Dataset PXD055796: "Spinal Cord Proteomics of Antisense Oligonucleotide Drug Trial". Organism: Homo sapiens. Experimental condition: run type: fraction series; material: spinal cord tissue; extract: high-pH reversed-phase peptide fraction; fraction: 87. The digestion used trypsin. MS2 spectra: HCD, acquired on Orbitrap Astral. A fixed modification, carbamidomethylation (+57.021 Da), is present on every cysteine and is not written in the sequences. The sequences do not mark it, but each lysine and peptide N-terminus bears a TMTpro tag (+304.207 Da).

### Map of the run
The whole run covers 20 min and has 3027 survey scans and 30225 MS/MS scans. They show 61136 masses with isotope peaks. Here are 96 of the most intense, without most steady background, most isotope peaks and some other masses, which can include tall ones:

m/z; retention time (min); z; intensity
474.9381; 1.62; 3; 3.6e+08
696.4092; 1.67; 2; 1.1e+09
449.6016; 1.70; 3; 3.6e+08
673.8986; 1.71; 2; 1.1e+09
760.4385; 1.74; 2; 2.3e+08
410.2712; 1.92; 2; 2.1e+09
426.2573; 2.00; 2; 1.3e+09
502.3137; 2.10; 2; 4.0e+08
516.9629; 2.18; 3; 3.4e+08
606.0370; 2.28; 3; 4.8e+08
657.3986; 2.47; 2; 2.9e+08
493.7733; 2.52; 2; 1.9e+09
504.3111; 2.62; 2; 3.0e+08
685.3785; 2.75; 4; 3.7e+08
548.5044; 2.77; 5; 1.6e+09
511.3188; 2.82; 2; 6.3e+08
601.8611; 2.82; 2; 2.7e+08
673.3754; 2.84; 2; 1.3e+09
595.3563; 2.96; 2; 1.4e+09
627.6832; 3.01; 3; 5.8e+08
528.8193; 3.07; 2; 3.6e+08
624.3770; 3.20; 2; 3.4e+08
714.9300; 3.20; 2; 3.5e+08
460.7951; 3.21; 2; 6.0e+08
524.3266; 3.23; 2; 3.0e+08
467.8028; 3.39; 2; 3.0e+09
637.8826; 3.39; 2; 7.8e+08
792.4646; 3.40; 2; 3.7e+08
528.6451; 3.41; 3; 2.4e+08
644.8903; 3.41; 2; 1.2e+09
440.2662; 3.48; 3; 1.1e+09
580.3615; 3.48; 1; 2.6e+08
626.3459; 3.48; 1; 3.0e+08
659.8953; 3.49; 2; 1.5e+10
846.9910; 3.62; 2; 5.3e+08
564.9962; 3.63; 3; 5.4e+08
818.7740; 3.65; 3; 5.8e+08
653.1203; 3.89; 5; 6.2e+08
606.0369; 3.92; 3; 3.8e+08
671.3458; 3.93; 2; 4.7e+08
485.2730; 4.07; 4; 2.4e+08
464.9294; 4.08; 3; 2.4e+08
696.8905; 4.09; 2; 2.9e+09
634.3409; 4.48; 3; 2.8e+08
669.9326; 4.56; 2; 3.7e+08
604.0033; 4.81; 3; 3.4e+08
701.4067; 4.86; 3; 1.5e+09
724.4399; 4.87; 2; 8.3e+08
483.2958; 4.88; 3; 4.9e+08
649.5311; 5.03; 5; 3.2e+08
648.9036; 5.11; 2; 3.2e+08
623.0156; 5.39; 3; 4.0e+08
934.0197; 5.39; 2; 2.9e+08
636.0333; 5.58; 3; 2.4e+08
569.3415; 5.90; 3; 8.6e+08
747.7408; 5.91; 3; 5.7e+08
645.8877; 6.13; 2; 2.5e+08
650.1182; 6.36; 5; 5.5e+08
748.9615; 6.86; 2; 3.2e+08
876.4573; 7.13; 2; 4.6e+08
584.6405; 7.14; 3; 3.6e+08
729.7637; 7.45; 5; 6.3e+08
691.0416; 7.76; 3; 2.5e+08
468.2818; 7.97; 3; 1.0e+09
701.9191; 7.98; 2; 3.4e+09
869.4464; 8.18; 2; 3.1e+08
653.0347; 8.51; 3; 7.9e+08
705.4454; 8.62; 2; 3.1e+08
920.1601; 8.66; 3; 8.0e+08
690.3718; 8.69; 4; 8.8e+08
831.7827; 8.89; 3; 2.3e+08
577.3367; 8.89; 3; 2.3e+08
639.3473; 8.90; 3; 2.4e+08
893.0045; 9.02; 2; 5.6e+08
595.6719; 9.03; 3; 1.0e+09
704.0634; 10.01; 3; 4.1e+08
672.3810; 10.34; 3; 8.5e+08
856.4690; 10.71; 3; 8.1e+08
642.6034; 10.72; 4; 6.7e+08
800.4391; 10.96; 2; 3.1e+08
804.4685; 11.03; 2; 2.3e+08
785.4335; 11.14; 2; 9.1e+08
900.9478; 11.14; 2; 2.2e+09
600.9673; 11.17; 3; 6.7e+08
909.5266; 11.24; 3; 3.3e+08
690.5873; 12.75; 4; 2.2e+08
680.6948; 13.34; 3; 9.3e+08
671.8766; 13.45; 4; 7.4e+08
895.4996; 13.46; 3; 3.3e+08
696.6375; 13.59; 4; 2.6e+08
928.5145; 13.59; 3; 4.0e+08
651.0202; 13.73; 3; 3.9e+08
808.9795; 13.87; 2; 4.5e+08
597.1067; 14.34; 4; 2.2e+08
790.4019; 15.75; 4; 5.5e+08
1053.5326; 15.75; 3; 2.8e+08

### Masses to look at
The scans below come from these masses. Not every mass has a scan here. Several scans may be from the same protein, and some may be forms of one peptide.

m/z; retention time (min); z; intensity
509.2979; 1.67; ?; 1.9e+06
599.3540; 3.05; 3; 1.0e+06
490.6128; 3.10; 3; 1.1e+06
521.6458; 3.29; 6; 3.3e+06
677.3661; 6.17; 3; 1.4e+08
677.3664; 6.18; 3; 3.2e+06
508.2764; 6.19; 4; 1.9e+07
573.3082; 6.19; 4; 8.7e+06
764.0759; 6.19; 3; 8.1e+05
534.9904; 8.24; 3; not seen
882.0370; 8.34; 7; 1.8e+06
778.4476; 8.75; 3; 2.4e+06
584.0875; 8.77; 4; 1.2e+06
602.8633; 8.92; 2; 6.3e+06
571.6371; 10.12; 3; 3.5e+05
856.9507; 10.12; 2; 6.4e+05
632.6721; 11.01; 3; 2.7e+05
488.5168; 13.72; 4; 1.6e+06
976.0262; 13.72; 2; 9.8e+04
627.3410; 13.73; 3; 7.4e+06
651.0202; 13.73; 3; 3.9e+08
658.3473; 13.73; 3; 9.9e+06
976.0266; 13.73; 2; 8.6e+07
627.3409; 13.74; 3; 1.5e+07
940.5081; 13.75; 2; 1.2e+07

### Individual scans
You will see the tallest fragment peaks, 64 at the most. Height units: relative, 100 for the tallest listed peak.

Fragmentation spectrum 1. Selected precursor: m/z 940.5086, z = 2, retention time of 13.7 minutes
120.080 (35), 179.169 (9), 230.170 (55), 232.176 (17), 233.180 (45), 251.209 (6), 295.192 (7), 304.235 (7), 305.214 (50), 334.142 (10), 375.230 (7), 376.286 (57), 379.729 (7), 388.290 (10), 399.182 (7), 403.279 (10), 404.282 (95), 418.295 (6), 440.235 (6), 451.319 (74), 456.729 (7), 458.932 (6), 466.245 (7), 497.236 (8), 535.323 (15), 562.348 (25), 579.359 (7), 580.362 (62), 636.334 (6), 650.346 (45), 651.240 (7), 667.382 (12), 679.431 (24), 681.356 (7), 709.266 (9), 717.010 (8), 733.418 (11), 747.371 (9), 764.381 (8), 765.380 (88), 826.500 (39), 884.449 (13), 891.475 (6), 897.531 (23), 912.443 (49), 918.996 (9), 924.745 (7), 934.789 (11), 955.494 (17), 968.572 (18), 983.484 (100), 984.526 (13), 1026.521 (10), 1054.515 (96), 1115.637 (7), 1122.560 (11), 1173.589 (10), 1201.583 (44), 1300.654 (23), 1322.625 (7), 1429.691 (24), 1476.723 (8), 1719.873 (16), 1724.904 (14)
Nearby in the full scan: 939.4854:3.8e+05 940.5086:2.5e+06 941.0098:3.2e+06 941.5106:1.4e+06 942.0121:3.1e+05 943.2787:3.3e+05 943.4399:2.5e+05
Labelled peaks: 451.32 -> y(1) +K, 580.36 -> y(2) +E, 679.43 -> y(3) +V, 826.50 -> y(4) +F, 897.53 -> y(5) +A, 968.57 -> y(6) +A, 1115.64 -> y(7) +F, 1476.72 -> y(10) +MDD, 404.28 -> b(1) +V, 535.32 -> b(2) +M, 650.35 -> b(3) +D, 765.38 -> b(4) +D, 912.44 -> b(5) +F, 983.48 -> b(6) +A, 1054.52 -> b(7) +A, 1201.58 -> b(8) +F, 1300.65 -> b(9) +V, 1429.69 -> b(10) +E, 562.35 -> y(2)-H2O, 747.37 -> b(4)-H2O, 376.29 -> a(1), 884.45 -> a(5), 1026.52 -> a(7), 1173.59 -> a(8), 120.08 -> imm. F, 305.21 -> whole tag
First choice: VMDDFAAFVEK
Estimated probability: 0.99
Protein: Albumin (ALB, P02768)

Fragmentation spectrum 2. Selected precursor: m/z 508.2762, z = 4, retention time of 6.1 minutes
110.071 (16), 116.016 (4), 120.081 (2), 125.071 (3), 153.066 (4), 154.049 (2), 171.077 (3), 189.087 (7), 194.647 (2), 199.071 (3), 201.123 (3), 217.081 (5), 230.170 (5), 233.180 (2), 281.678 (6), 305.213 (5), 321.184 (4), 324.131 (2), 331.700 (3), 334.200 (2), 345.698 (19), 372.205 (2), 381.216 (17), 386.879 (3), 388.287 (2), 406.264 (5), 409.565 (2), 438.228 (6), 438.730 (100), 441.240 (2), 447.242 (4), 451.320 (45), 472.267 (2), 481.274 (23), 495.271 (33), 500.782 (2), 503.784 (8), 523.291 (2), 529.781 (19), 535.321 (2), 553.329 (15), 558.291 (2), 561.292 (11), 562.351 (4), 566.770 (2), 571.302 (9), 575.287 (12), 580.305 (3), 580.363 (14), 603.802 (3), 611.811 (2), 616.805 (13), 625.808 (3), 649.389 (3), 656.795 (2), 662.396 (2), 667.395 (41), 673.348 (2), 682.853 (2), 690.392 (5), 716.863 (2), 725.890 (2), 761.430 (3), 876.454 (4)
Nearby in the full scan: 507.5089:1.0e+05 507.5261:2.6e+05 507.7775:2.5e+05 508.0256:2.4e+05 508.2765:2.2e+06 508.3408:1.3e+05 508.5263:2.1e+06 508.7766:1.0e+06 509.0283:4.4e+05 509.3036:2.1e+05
Labelled peaks: 451.32 -> y(1) +K, 580.36 -> y(2) +E, 667.40 -> y(3) +S, 334.20 -> y(3)^2+, 406.26 -> b(1) +T, 553.33 -> b(2) +F, 690.39 -> b(3) +H, 345.70 -> b(3)^2+, 761.43 -> b(4) +A, 381.22 -> b(4)^2+, 876.45 -> b(5) +D, 438.73 -> b(5)^2+, 495.27 -> b(6)^2+ +I, 575.29 -> b(7)^2+ +C, 625.81 -> b(8)^2+ +T, 562.35 -> y(2)-H2O, 281.68 -> y(2)-H2O^2+, 649.39 -> y(3)-H2O, 535.32 -> b(2)-H2O, 616.81 -> b(8)-H2O^2+, 673.35 -> b(9)-H2O^2+, 716.86 -> b(10)-H2O^2+, 662.40 -> a(3), 189.09 -> internal SE-CO, 199.07 -> internal SE-H2O, 201.12 -> internal LS, 217.08 -> internal SE, 324.13 -> internal HAD, 110.07 -> imm. H, 120.08 -> imm. F, 305.21 -> whole tag
First choice: TFHADICTLSEK
Estimated probability: 0.99
Protein: Albumin (ALB, P02768)

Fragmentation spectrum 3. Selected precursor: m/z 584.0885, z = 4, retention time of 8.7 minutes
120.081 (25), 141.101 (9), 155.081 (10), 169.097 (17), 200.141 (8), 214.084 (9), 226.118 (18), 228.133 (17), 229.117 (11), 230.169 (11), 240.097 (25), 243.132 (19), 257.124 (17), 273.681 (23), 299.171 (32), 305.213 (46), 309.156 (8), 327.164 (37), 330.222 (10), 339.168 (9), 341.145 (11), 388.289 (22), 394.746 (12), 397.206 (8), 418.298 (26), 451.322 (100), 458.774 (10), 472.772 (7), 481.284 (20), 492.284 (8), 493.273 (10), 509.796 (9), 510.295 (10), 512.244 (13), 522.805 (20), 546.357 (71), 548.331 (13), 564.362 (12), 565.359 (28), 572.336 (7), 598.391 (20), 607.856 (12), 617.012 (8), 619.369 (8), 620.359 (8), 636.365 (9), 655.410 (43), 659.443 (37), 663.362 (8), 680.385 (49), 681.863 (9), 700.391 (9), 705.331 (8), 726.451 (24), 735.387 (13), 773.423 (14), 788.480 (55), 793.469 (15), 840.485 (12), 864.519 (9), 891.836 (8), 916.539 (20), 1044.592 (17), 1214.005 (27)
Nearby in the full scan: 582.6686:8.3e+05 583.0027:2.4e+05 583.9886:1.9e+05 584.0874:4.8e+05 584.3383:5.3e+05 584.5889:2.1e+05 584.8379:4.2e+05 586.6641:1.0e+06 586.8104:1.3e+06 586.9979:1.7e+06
Labelled peaks: 451.32 -> y(1) +K, 565.36 -> y(2) +N, 680.39 -> y(3) +D, 793.47 -> y(4) +L, 864.52 -> y(5) +A, 481.28 -> y(6)^2+ +P, 509.80 -> y(7)^2+ +G, 773.42 -> y(12)^2+, 418.30 -> b(1) +L, 546.36 -> b(2) +Q, 659.44 -> b(3) +L, 788.48 -> b(4) +E, 916.54 -> b(5) +Q, 1044.59 -> b(6) +Q, 548.33 -> y(2)-NH3, 663.36 -> y(3)-NH3, 472.77 -> y(6)-NH3^2+, 636.37 -> y(10)-H2O^2+, 700.39 -> y(11)-H2O^2+, 141.10 -> internal PA-CO, 155.08 -> internal GP, 169.10 -> internal PA, 200.14 -> internal QV-CO, 226.12 -> internal GPA, 228.13 -> internal QV, 229.12 -> internal LD, 243.13 -> internal LE, 257.12 -> internal QQ, 299.17 -> internal QVA, 327.16 -> internal ATGP, 397.21 -> internal PALD, 305.21 -> whole tag, 510.30 -> y(7)^2+ M+1
First choice: LQLEQQVATGPALDNK
Estimated probability: 0.99
Protein: Plexin-B2 (PLXNB2, O15031)

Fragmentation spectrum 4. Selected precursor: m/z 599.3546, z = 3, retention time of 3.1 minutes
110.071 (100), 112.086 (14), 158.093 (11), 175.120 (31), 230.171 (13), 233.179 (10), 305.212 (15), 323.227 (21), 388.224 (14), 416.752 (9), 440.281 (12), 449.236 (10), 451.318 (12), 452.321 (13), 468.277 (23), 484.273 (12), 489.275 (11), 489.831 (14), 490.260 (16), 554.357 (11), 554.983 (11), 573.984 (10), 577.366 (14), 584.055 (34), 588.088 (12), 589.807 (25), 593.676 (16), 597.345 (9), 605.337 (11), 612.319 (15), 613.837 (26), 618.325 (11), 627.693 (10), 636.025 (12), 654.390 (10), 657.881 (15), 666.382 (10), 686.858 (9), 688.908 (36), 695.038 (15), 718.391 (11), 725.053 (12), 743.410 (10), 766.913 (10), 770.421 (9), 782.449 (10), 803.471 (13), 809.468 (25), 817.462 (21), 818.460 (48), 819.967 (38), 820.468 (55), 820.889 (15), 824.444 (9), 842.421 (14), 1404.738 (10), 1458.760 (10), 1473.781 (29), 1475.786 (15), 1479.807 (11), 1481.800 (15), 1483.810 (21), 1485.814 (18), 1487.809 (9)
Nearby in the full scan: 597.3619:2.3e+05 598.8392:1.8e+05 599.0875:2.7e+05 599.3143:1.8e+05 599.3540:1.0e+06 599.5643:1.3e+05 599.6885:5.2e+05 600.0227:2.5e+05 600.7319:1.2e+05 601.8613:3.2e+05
Labelled peaks: 175.12 -> y(1) +R, 489.28 -> y(4) +SNL, 618.33 -> y(5) +E, 489.83 -> b(3)^2+ +KLQ, 554.36 -> b(4)^2+ +E, 654.39 -> b(6)^2+ +AE, 158.09 -> y(1)-NH3, 688.91 -> b(7)-H2O^2+, 593.68 -> precursor-NH3^3+, 112.09 -> imm. R-NH3, 305.21 -> whole tag
First choice: KLQEAESNLR
Estimated probability: 0.90
Protein: Rho GTPase-activating protein 45 (ARHGAP45, Q92619)

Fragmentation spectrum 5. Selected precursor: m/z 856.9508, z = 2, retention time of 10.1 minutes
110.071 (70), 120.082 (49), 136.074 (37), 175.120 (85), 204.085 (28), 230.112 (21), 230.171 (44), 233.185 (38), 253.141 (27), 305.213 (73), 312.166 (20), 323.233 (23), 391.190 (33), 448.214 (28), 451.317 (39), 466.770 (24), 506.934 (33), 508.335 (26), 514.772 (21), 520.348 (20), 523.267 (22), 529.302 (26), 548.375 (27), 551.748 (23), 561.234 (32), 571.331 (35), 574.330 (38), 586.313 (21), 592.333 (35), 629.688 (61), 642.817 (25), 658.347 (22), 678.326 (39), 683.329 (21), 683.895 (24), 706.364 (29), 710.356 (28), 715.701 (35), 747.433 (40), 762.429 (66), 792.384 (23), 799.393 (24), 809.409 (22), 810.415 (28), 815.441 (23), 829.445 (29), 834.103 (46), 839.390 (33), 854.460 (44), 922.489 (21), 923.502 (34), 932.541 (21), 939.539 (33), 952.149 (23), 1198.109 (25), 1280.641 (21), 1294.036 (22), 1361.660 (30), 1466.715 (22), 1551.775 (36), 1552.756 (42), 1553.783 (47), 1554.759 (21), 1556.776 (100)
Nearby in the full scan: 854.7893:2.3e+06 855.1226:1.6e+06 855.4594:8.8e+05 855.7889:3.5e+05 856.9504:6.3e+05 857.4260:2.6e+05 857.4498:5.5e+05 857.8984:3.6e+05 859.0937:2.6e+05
Labelled peaks: 175.12 -> y(1) +R, 391.19 -> y(3) +TD, 448.21 -> y(4) +G, 678.33 -> y(6) +VM, 809.41 -> b(4), 922.49 -> b(5) +L, 561.23 -> y(5)-H2O, 792.38 -> b(4)-NH3, 120.08 -> imm. F, 305.21 -> whole tag
First choice: EFNNLLVMGTDR
Estimated probability: 0.99
Protein: Liprin-alpha-1 (PPFIA1, Q13136)

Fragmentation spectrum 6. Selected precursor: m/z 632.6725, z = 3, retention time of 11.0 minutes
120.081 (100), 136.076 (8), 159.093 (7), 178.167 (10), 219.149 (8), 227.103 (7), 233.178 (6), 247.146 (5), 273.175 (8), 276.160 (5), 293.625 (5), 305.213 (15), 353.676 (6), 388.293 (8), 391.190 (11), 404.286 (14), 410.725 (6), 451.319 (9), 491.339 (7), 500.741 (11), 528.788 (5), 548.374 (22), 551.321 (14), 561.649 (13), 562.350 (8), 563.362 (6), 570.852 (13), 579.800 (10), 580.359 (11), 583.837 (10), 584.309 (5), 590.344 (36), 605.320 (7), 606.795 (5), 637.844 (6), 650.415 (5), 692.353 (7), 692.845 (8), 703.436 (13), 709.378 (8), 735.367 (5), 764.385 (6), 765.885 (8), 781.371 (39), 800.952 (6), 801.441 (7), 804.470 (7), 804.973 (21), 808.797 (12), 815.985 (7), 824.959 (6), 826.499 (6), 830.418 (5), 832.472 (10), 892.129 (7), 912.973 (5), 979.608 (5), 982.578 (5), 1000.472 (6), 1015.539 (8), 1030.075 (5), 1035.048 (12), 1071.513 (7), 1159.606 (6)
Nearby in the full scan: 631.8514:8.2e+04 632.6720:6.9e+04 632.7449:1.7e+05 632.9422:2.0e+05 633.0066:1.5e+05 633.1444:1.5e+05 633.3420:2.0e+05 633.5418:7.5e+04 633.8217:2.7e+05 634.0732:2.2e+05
Compared with scan 1, this peptide measures about 15.99 Da heavier. Recurring here: scan 1's b(1), y(1), y(2) and y(4). Shifted by that mass: scan 1's b(2) to 551.32, b(4) to 781.37.
Labelled peaks: 451.32 -> y(1) +K, 580.36 -> y(2) +E, 826.50 -> y(4) +FV, 404.29 -> b(1) +V, 551.32 -> b(2) +M(ox), 781.37 -> b(4) +DD, 562.35 -> y(2)-H2O, 120.08 -> imm. F, 305.21 -> whole tag
First choice: VM(ox)DDFAAFVEK
Estimated probability: 0.99
Protein: Albumin (ALB, P02768)

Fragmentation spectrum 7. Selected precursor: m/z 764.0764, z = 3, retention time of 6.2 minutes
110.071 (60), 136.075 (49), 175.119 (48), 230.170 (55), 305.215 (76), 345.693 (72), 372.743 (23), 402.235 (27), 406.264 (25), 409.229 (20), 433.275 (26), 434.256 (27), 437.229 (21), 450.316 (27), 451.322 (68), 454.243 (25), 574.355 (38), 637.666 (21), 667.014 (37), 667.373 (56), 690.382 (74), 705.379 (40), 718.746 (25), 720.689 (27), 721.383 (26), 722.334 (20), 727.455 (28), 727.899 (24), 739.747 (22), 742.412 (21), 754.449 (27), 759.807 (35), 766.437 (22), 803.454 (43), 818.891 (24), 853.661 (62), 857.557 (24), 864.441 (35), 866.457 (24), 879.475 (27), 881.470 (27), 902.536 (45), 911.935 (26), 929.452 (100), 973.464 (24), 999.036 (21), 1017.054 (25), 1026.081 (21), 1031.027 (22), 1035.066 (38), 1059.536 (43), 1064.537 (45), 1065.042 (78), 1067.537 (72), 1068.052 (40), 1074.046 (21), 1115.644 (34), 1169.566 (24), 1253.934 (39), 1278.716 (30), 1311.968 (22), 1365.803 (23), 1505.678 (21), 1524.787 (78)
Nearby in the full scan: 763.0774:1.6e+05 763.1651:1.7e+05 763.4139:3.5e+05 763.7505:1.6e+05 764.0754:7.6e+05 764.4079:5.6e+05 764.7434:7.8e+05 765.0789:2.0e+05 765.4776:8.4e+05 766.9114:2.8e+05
Labelled peaks: 451.32 -> y(1) +K, 372.74 -> y(3)^2+ +HR, 857.56 -> y(4) +I, 1115.64 -> y(6) +EE, 1278.72 -> y(7) +Y, 705.38 -> y(8)^2+ +M, 1524.79 -> y(9) +D, 406.26 -> b(1) +T, 667.37 -> b(3) +FN, 766.44 -> b(4) +V, 881.47 -> b(5) +D, 727.46 -> y(3)-NH3, 864.44 -> b(5)-NH3, 911.94 -> b(12)-NH3^2+, 110.07 -> imm. H, 136.08 -> imm. Y, 305.22 -> whole tag
First choice: TFNVDMYEEIHRK
Estimated probability: 0.99
Protein: COP9 signalosome complex subunit 1 (GPS1, Q13098)

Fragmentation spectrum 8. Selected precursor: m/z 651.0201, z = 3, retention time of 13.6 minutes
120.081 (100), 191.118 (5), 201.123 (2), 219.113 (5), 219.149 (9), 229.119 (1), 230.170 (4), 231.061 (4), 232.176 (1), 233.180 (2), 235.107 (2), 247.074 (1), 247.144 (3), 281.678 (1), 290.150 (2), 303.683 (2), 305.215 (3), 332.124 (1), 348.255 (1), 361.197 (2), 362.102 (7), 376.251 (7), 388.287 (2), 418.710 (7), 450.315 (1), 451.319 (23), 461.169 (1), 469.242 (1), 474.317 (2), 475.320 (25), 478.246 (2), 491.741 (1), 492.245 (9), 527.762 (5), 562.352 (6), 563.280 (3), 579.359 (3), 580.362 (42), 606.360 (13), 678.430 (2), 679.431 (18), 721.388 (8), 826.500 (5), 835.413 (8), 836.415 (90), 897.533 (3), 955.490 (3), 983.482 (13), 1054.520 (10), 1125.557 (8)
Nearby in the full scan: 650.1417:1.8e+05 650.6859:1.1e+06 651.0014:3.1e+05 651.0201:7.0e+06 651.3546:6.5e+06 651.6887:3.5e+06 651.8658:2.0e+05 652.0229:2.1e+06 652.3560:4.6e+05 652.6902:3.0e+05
Against scan 1, this peptide measures about 71.04 Da heavier. The two peak together, so the shorter may have broken off the longer in the ion source. Shared peaks include scan 1's y(1), y(2), y(3), y(4) and y(5). Moved by the same mass: scan 1's b(1) to 475.32 (b(2) here), b(2) to 606.36 (b(3) here), b(3) to 721.39 (b(4) here), b(4) to 836.42 (b(5) here), b(5) to 983.48 (b(6) here).
Labelled peaks: 451.32 -> y(1) +K, 580.36 -> y(2) +E, 679.43 -> y(3) +V, 826.50 -> y(4) +F, 897.53 -> y(5) +A, 376.25 -> b(1) +A, 475.32 -> b(2) +V, 606.36 -> b(3) +M, 721.39 -> b(4) +D, 836.42 -> b(5) +D, 983.48 -> b(6) +F, 1054.52 -> b(7) +A, 1125.56 -> b(8) +A, 562.35 -> y(2)-H2O, 281.68 -> y(2)-H2O^2+, 348.26 -> a(1), 955.49 -> a(6), 191.12 -> internal FA-CO, 201.12 -> internal VE-CO, 219.11 -> internal FA, 219.15 -> internal FV-CO, 229.12 -> internal VE, 231.06 -> internal DD, 247.07 -> internal MD, 247.14 -> internal FV, 290.15 -> internal FAA, 362.10 -> internal MDD, 461.17 -> internal VMDD, 120.08 -> imm. F, 305.22 -> whole tag
First choice: AVMDDFAAFVEK
Estimated probability: 0.99
Protein: Albumin (ALB, P02768)

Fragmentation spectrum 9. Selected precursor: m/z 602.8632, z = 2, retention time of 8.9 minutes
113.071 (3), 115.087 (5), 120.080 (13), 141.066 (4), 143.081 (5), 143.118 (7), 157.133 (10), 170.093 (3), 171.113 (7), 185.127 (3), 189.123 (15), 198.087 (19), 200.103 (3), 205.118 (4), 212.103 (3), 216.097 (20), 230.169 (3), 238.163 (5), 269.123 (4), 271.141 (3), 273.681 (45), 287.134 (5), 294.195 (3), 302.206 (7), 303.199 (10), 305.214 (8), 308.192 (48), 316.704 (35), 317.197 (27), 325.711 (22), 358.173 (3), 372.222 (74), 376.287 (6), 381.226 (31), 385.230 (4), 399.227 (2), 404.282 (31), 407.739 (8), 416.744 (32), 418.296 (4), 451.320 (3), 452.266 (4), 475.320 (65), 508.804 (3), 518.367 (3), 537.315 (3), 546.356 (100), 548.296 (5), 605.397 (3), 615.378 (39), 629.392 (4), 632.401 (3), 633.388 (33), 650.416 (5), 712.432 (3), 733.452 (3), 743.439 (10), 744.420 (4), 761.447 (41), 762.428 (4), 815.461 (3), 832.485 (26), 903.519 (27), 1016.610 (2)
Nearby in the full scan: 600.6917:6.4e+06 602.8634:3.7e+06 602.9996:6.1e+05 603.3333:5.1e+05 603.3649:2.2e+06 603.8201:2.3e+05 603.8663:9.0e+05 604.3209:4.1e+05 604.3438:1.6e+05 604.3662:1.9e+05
Labelled peaks: 189.12 -> y(2) +GL, 302.21 -> y(3) +L, 404.28 -> b(1) +V, 475.32 -> b(2) +A, 546.36 -> b(3) +A, 633.39 -> b(4) +S, 761.45 -> b(5) +Q, 832.49 -> b(6) +A, 903.52 -> b(7) +A, 1016.61 -> b(8) +L, 171.11 -> y(2)-H2O, 615.38 -> b(4)-H2O, 743.44 -> b(5)-H2O, 744.42 -> b(5)-NH3, 815.46 -> b(6)-NH3, 376.29 -> a(1), 605.40 -> a(4), 733.45 -> a(5), 115.09 -> internal AA-CO, 143.08 -> internal AA, 157.13 -> internal AL-CO, 185.13 -> internal AL, 198.09 -> internal SQ-H2O, 200.10 -> internal QA, 216.10 -> internal SQ, 269.12 -> internal ASQ-H2O, 271.14 -> internal QAA, 287.13 -> internal ASQ, 358.17 -> internal AASQ, 305.21 -> whole tag
First choice: VAASQAALGL
Estimated probability: 0.99
Protein: Albumin (ALB, P02768)

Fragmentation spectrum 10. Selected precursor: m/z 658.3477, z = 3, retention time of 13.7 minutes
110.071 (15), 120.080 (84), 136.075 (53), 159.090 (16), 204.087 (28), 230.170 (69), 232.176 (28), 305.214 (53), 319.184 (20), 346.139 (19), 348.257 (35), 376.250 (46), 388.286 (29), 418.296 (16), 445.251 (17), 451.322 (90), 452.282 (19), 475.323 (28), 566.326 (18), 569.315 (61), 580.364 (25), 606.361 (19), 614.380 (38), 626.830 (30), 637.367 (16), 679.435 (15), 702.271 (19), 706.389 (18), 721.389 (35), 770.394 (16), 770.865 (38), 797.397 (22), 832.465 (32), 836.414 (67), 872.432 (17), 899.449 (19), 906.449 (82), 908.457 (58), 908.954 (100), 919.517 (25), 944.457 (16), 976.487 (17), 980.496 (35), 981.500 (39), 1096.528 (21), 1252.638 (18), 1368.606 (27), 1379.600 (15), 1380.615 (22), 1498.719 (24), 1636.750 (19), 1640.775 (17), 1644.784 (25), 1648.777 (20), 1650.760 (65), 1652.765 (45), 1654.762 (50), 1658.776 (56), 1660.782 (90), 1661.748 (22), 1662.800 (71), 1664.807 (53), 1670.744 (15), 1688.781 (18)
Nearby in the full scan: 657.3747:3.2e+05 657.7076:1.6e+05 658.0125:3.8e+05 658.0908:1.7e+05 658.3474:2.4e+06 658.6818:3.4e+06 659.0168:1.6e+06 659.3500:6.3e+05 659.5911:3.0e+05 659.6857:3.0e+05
Labelled peaks: no ion series assigned
First choice: unknown

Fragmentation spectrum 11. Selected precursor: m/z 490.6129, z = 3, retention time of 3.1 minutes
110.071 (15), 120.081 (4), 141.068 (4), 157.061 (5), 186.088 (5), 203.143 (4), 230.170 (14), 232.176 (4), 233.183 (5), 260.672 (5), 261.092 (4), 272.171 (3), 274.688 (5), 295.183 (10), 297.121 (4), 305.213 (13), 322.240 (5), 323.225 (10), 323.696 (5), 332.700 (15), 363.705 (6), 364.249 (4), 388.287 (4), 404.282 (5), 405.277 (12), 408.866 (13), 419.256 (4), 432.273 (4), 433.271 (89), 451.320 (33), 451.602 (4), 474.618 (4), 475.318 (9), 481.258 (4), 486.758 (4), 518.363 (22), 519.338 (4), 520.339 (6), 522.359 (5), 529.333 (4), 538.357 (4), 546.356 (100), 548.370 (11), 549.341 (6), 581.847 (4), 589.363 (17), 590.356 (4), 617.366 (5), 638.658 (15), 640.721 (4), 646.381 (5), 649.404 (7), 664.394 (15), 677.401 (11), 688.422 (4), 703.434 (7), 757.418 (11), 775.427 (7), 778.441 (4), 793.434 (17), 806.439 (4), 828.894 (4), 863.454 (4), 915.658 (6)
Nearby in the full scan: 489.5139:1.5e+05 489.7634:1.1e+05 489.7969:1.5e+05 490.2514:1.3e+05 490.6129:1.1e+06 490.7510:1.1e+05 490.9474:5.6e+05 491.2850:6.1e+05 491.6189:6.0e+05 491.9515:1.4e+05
Labelled peaks: 451.32 -> y(1) +K, 520.34 -> y(2) +S(-h2o), 260.67 -> y(2)^2+, 664.39 -> y(4) +GS, 332.70 -> y(4)^2+, 793.43 -> y(5) +E, 433.27 -> b(1) +Q, 546.36 -> b(2) +L, 677.40 -> b(3) +M, 806.44 -> b(4) +E, 863.45 -> b(5) +G, 589.36 -> y(3)-H2O, 295.18 -> y(3)-H2O^2+, 646.38 -> y(4)-H2O, 323.70 -> y(4)-H2O^2+, 775.43 -> y(5)-H2O, 529.33 -> b(2)-NH3, 405.28 -> a(1), 518.36 -> a(2), 649.40 -> a(3), 778.44 -> a(4), 157.06 -> internal SS(-h2o), 305.21 -> whole tag
First choice: QLMEGSS(-h2o)K
Estimated probability: 0.55
Not ruled out: QLMEGS(-h2o)SK, probability 0.35
The fragments leave the site open.
Protein: 3-hydroxyisobutyryl-CoA hydrolase, mitochondrial (HIBCH, Q6NVY1)

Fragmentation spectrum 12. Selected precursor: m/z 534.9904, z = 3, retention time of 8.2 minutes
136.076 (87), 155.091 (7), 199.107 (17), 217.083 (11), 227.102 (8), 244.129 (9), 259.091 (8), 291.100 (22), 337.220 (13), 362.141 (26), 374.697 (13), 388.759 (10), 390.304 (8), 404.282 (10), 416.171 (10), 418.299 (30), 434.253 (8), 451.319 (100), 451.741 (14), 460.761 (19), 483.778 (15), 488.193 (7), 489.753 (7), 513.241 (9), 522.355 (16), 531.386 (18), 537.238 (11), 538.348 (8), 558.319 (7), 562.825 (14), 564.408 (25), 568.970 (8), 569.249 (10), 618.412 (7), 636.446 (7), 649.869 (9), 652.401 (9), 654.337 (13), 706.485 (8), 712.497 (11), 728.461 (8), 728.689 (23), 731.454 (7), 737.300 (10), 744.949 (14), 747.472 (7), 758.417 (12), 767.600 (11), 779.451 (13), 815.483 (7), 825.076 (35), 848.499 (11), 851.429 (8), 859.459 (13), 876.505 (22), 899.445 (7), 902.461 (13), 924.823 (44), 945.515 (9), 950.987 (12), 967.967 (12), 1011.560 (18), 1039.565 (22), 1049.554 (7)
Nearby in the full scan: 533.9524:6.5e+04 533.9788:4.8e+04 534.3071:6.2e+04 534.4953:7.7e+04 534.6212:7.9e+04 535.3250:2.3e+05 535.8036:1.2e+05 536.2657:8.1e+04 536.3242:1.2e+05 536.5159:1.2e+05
Labelled peaks: 451.32 -> y(1) +K, 564.41 -> y(2) +I, 418.30 -> b(1) +I, 531.39 -> b(2) +I, 618.41 -> b(3) +S, 747.47 -> b(4) +E, 876.51 -> b(5) +E, 1039.57 -> b(6) +Y, 390.30 -> a(1), 136.08 -> imm. Y
First choice: IISEEYIK
Estimated probability: 0.99
Protein: Archaemetzincin-2 (AMZ2, Q86W34)

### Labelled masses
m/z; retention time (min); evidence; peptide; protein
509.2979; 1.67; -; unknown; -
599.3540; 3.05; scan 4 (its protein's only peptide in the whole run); KLQEAESNLR; ARHGAP45 (rests on one peptide)
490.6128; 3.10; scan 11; QLMEGSS(-h2o)K (site uncertain); HIBCH
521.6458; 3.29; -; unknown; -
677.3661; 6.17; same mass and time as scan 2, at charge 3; TFHADICTLSEK; ALB
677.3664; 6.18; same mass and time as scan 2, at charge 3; TFHADICTLSEK; ALB
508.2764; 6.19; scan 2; TFHADICTLSEK; ALB
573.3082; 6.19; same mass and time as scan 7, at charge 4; TFNVDMYEEIHRK; GPS1
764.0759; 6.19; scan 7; TFNVDMYEEIHRK; GPS1
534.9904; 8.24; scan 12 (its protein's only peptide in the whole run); IISEEYIK; AMZ2 (rests on one peptide)
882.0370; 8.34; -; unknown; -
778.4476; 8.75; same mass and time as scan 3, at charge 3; LQLEQQVATGPALDNK; PLXNB2
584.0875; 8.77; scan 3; LQLEQQVATGPALDNK; PLXNB2
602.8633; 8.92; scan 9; VAASQAALGL; ALB
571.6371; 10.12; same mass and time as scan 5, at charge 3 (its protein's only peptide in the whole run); EFNNLLVMGTDR; PPFIA1 (rests on one peptide)
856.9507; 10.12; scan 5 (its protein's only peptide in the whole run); EFNNLLVMGTDR; PPFIA1 (rests on one peptide)
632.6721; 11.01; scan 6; VM(ox)DDFAAFVEK; ALB
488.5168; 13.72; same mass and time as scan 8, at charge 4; AVMDDFAAFVEK; ALB
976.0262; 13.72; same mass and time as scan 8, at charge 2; AVMDDFAAFVEK; ALB
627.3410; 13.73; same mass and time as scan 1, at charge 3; VMDDFAAFVEK; ALB
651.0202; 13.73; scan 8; AVMDDFAAFVEK; ALB
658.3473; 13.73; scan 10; unknown; -
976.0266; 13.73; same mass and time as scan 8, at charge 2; AVMDDFAAFVEK; ALB
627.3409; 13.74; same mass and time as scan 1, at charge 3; VMDDFAAFVEK; ALB
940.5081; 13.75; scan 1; VMDDFAAFVEK; ALB

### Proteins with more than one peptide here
- Scans 1, 2, 6, 8 and 9: 4 peptides of Albumin (ALB, P02768). These scans cover residues 532-543, 570-581 and 600-609 of its 609 residues.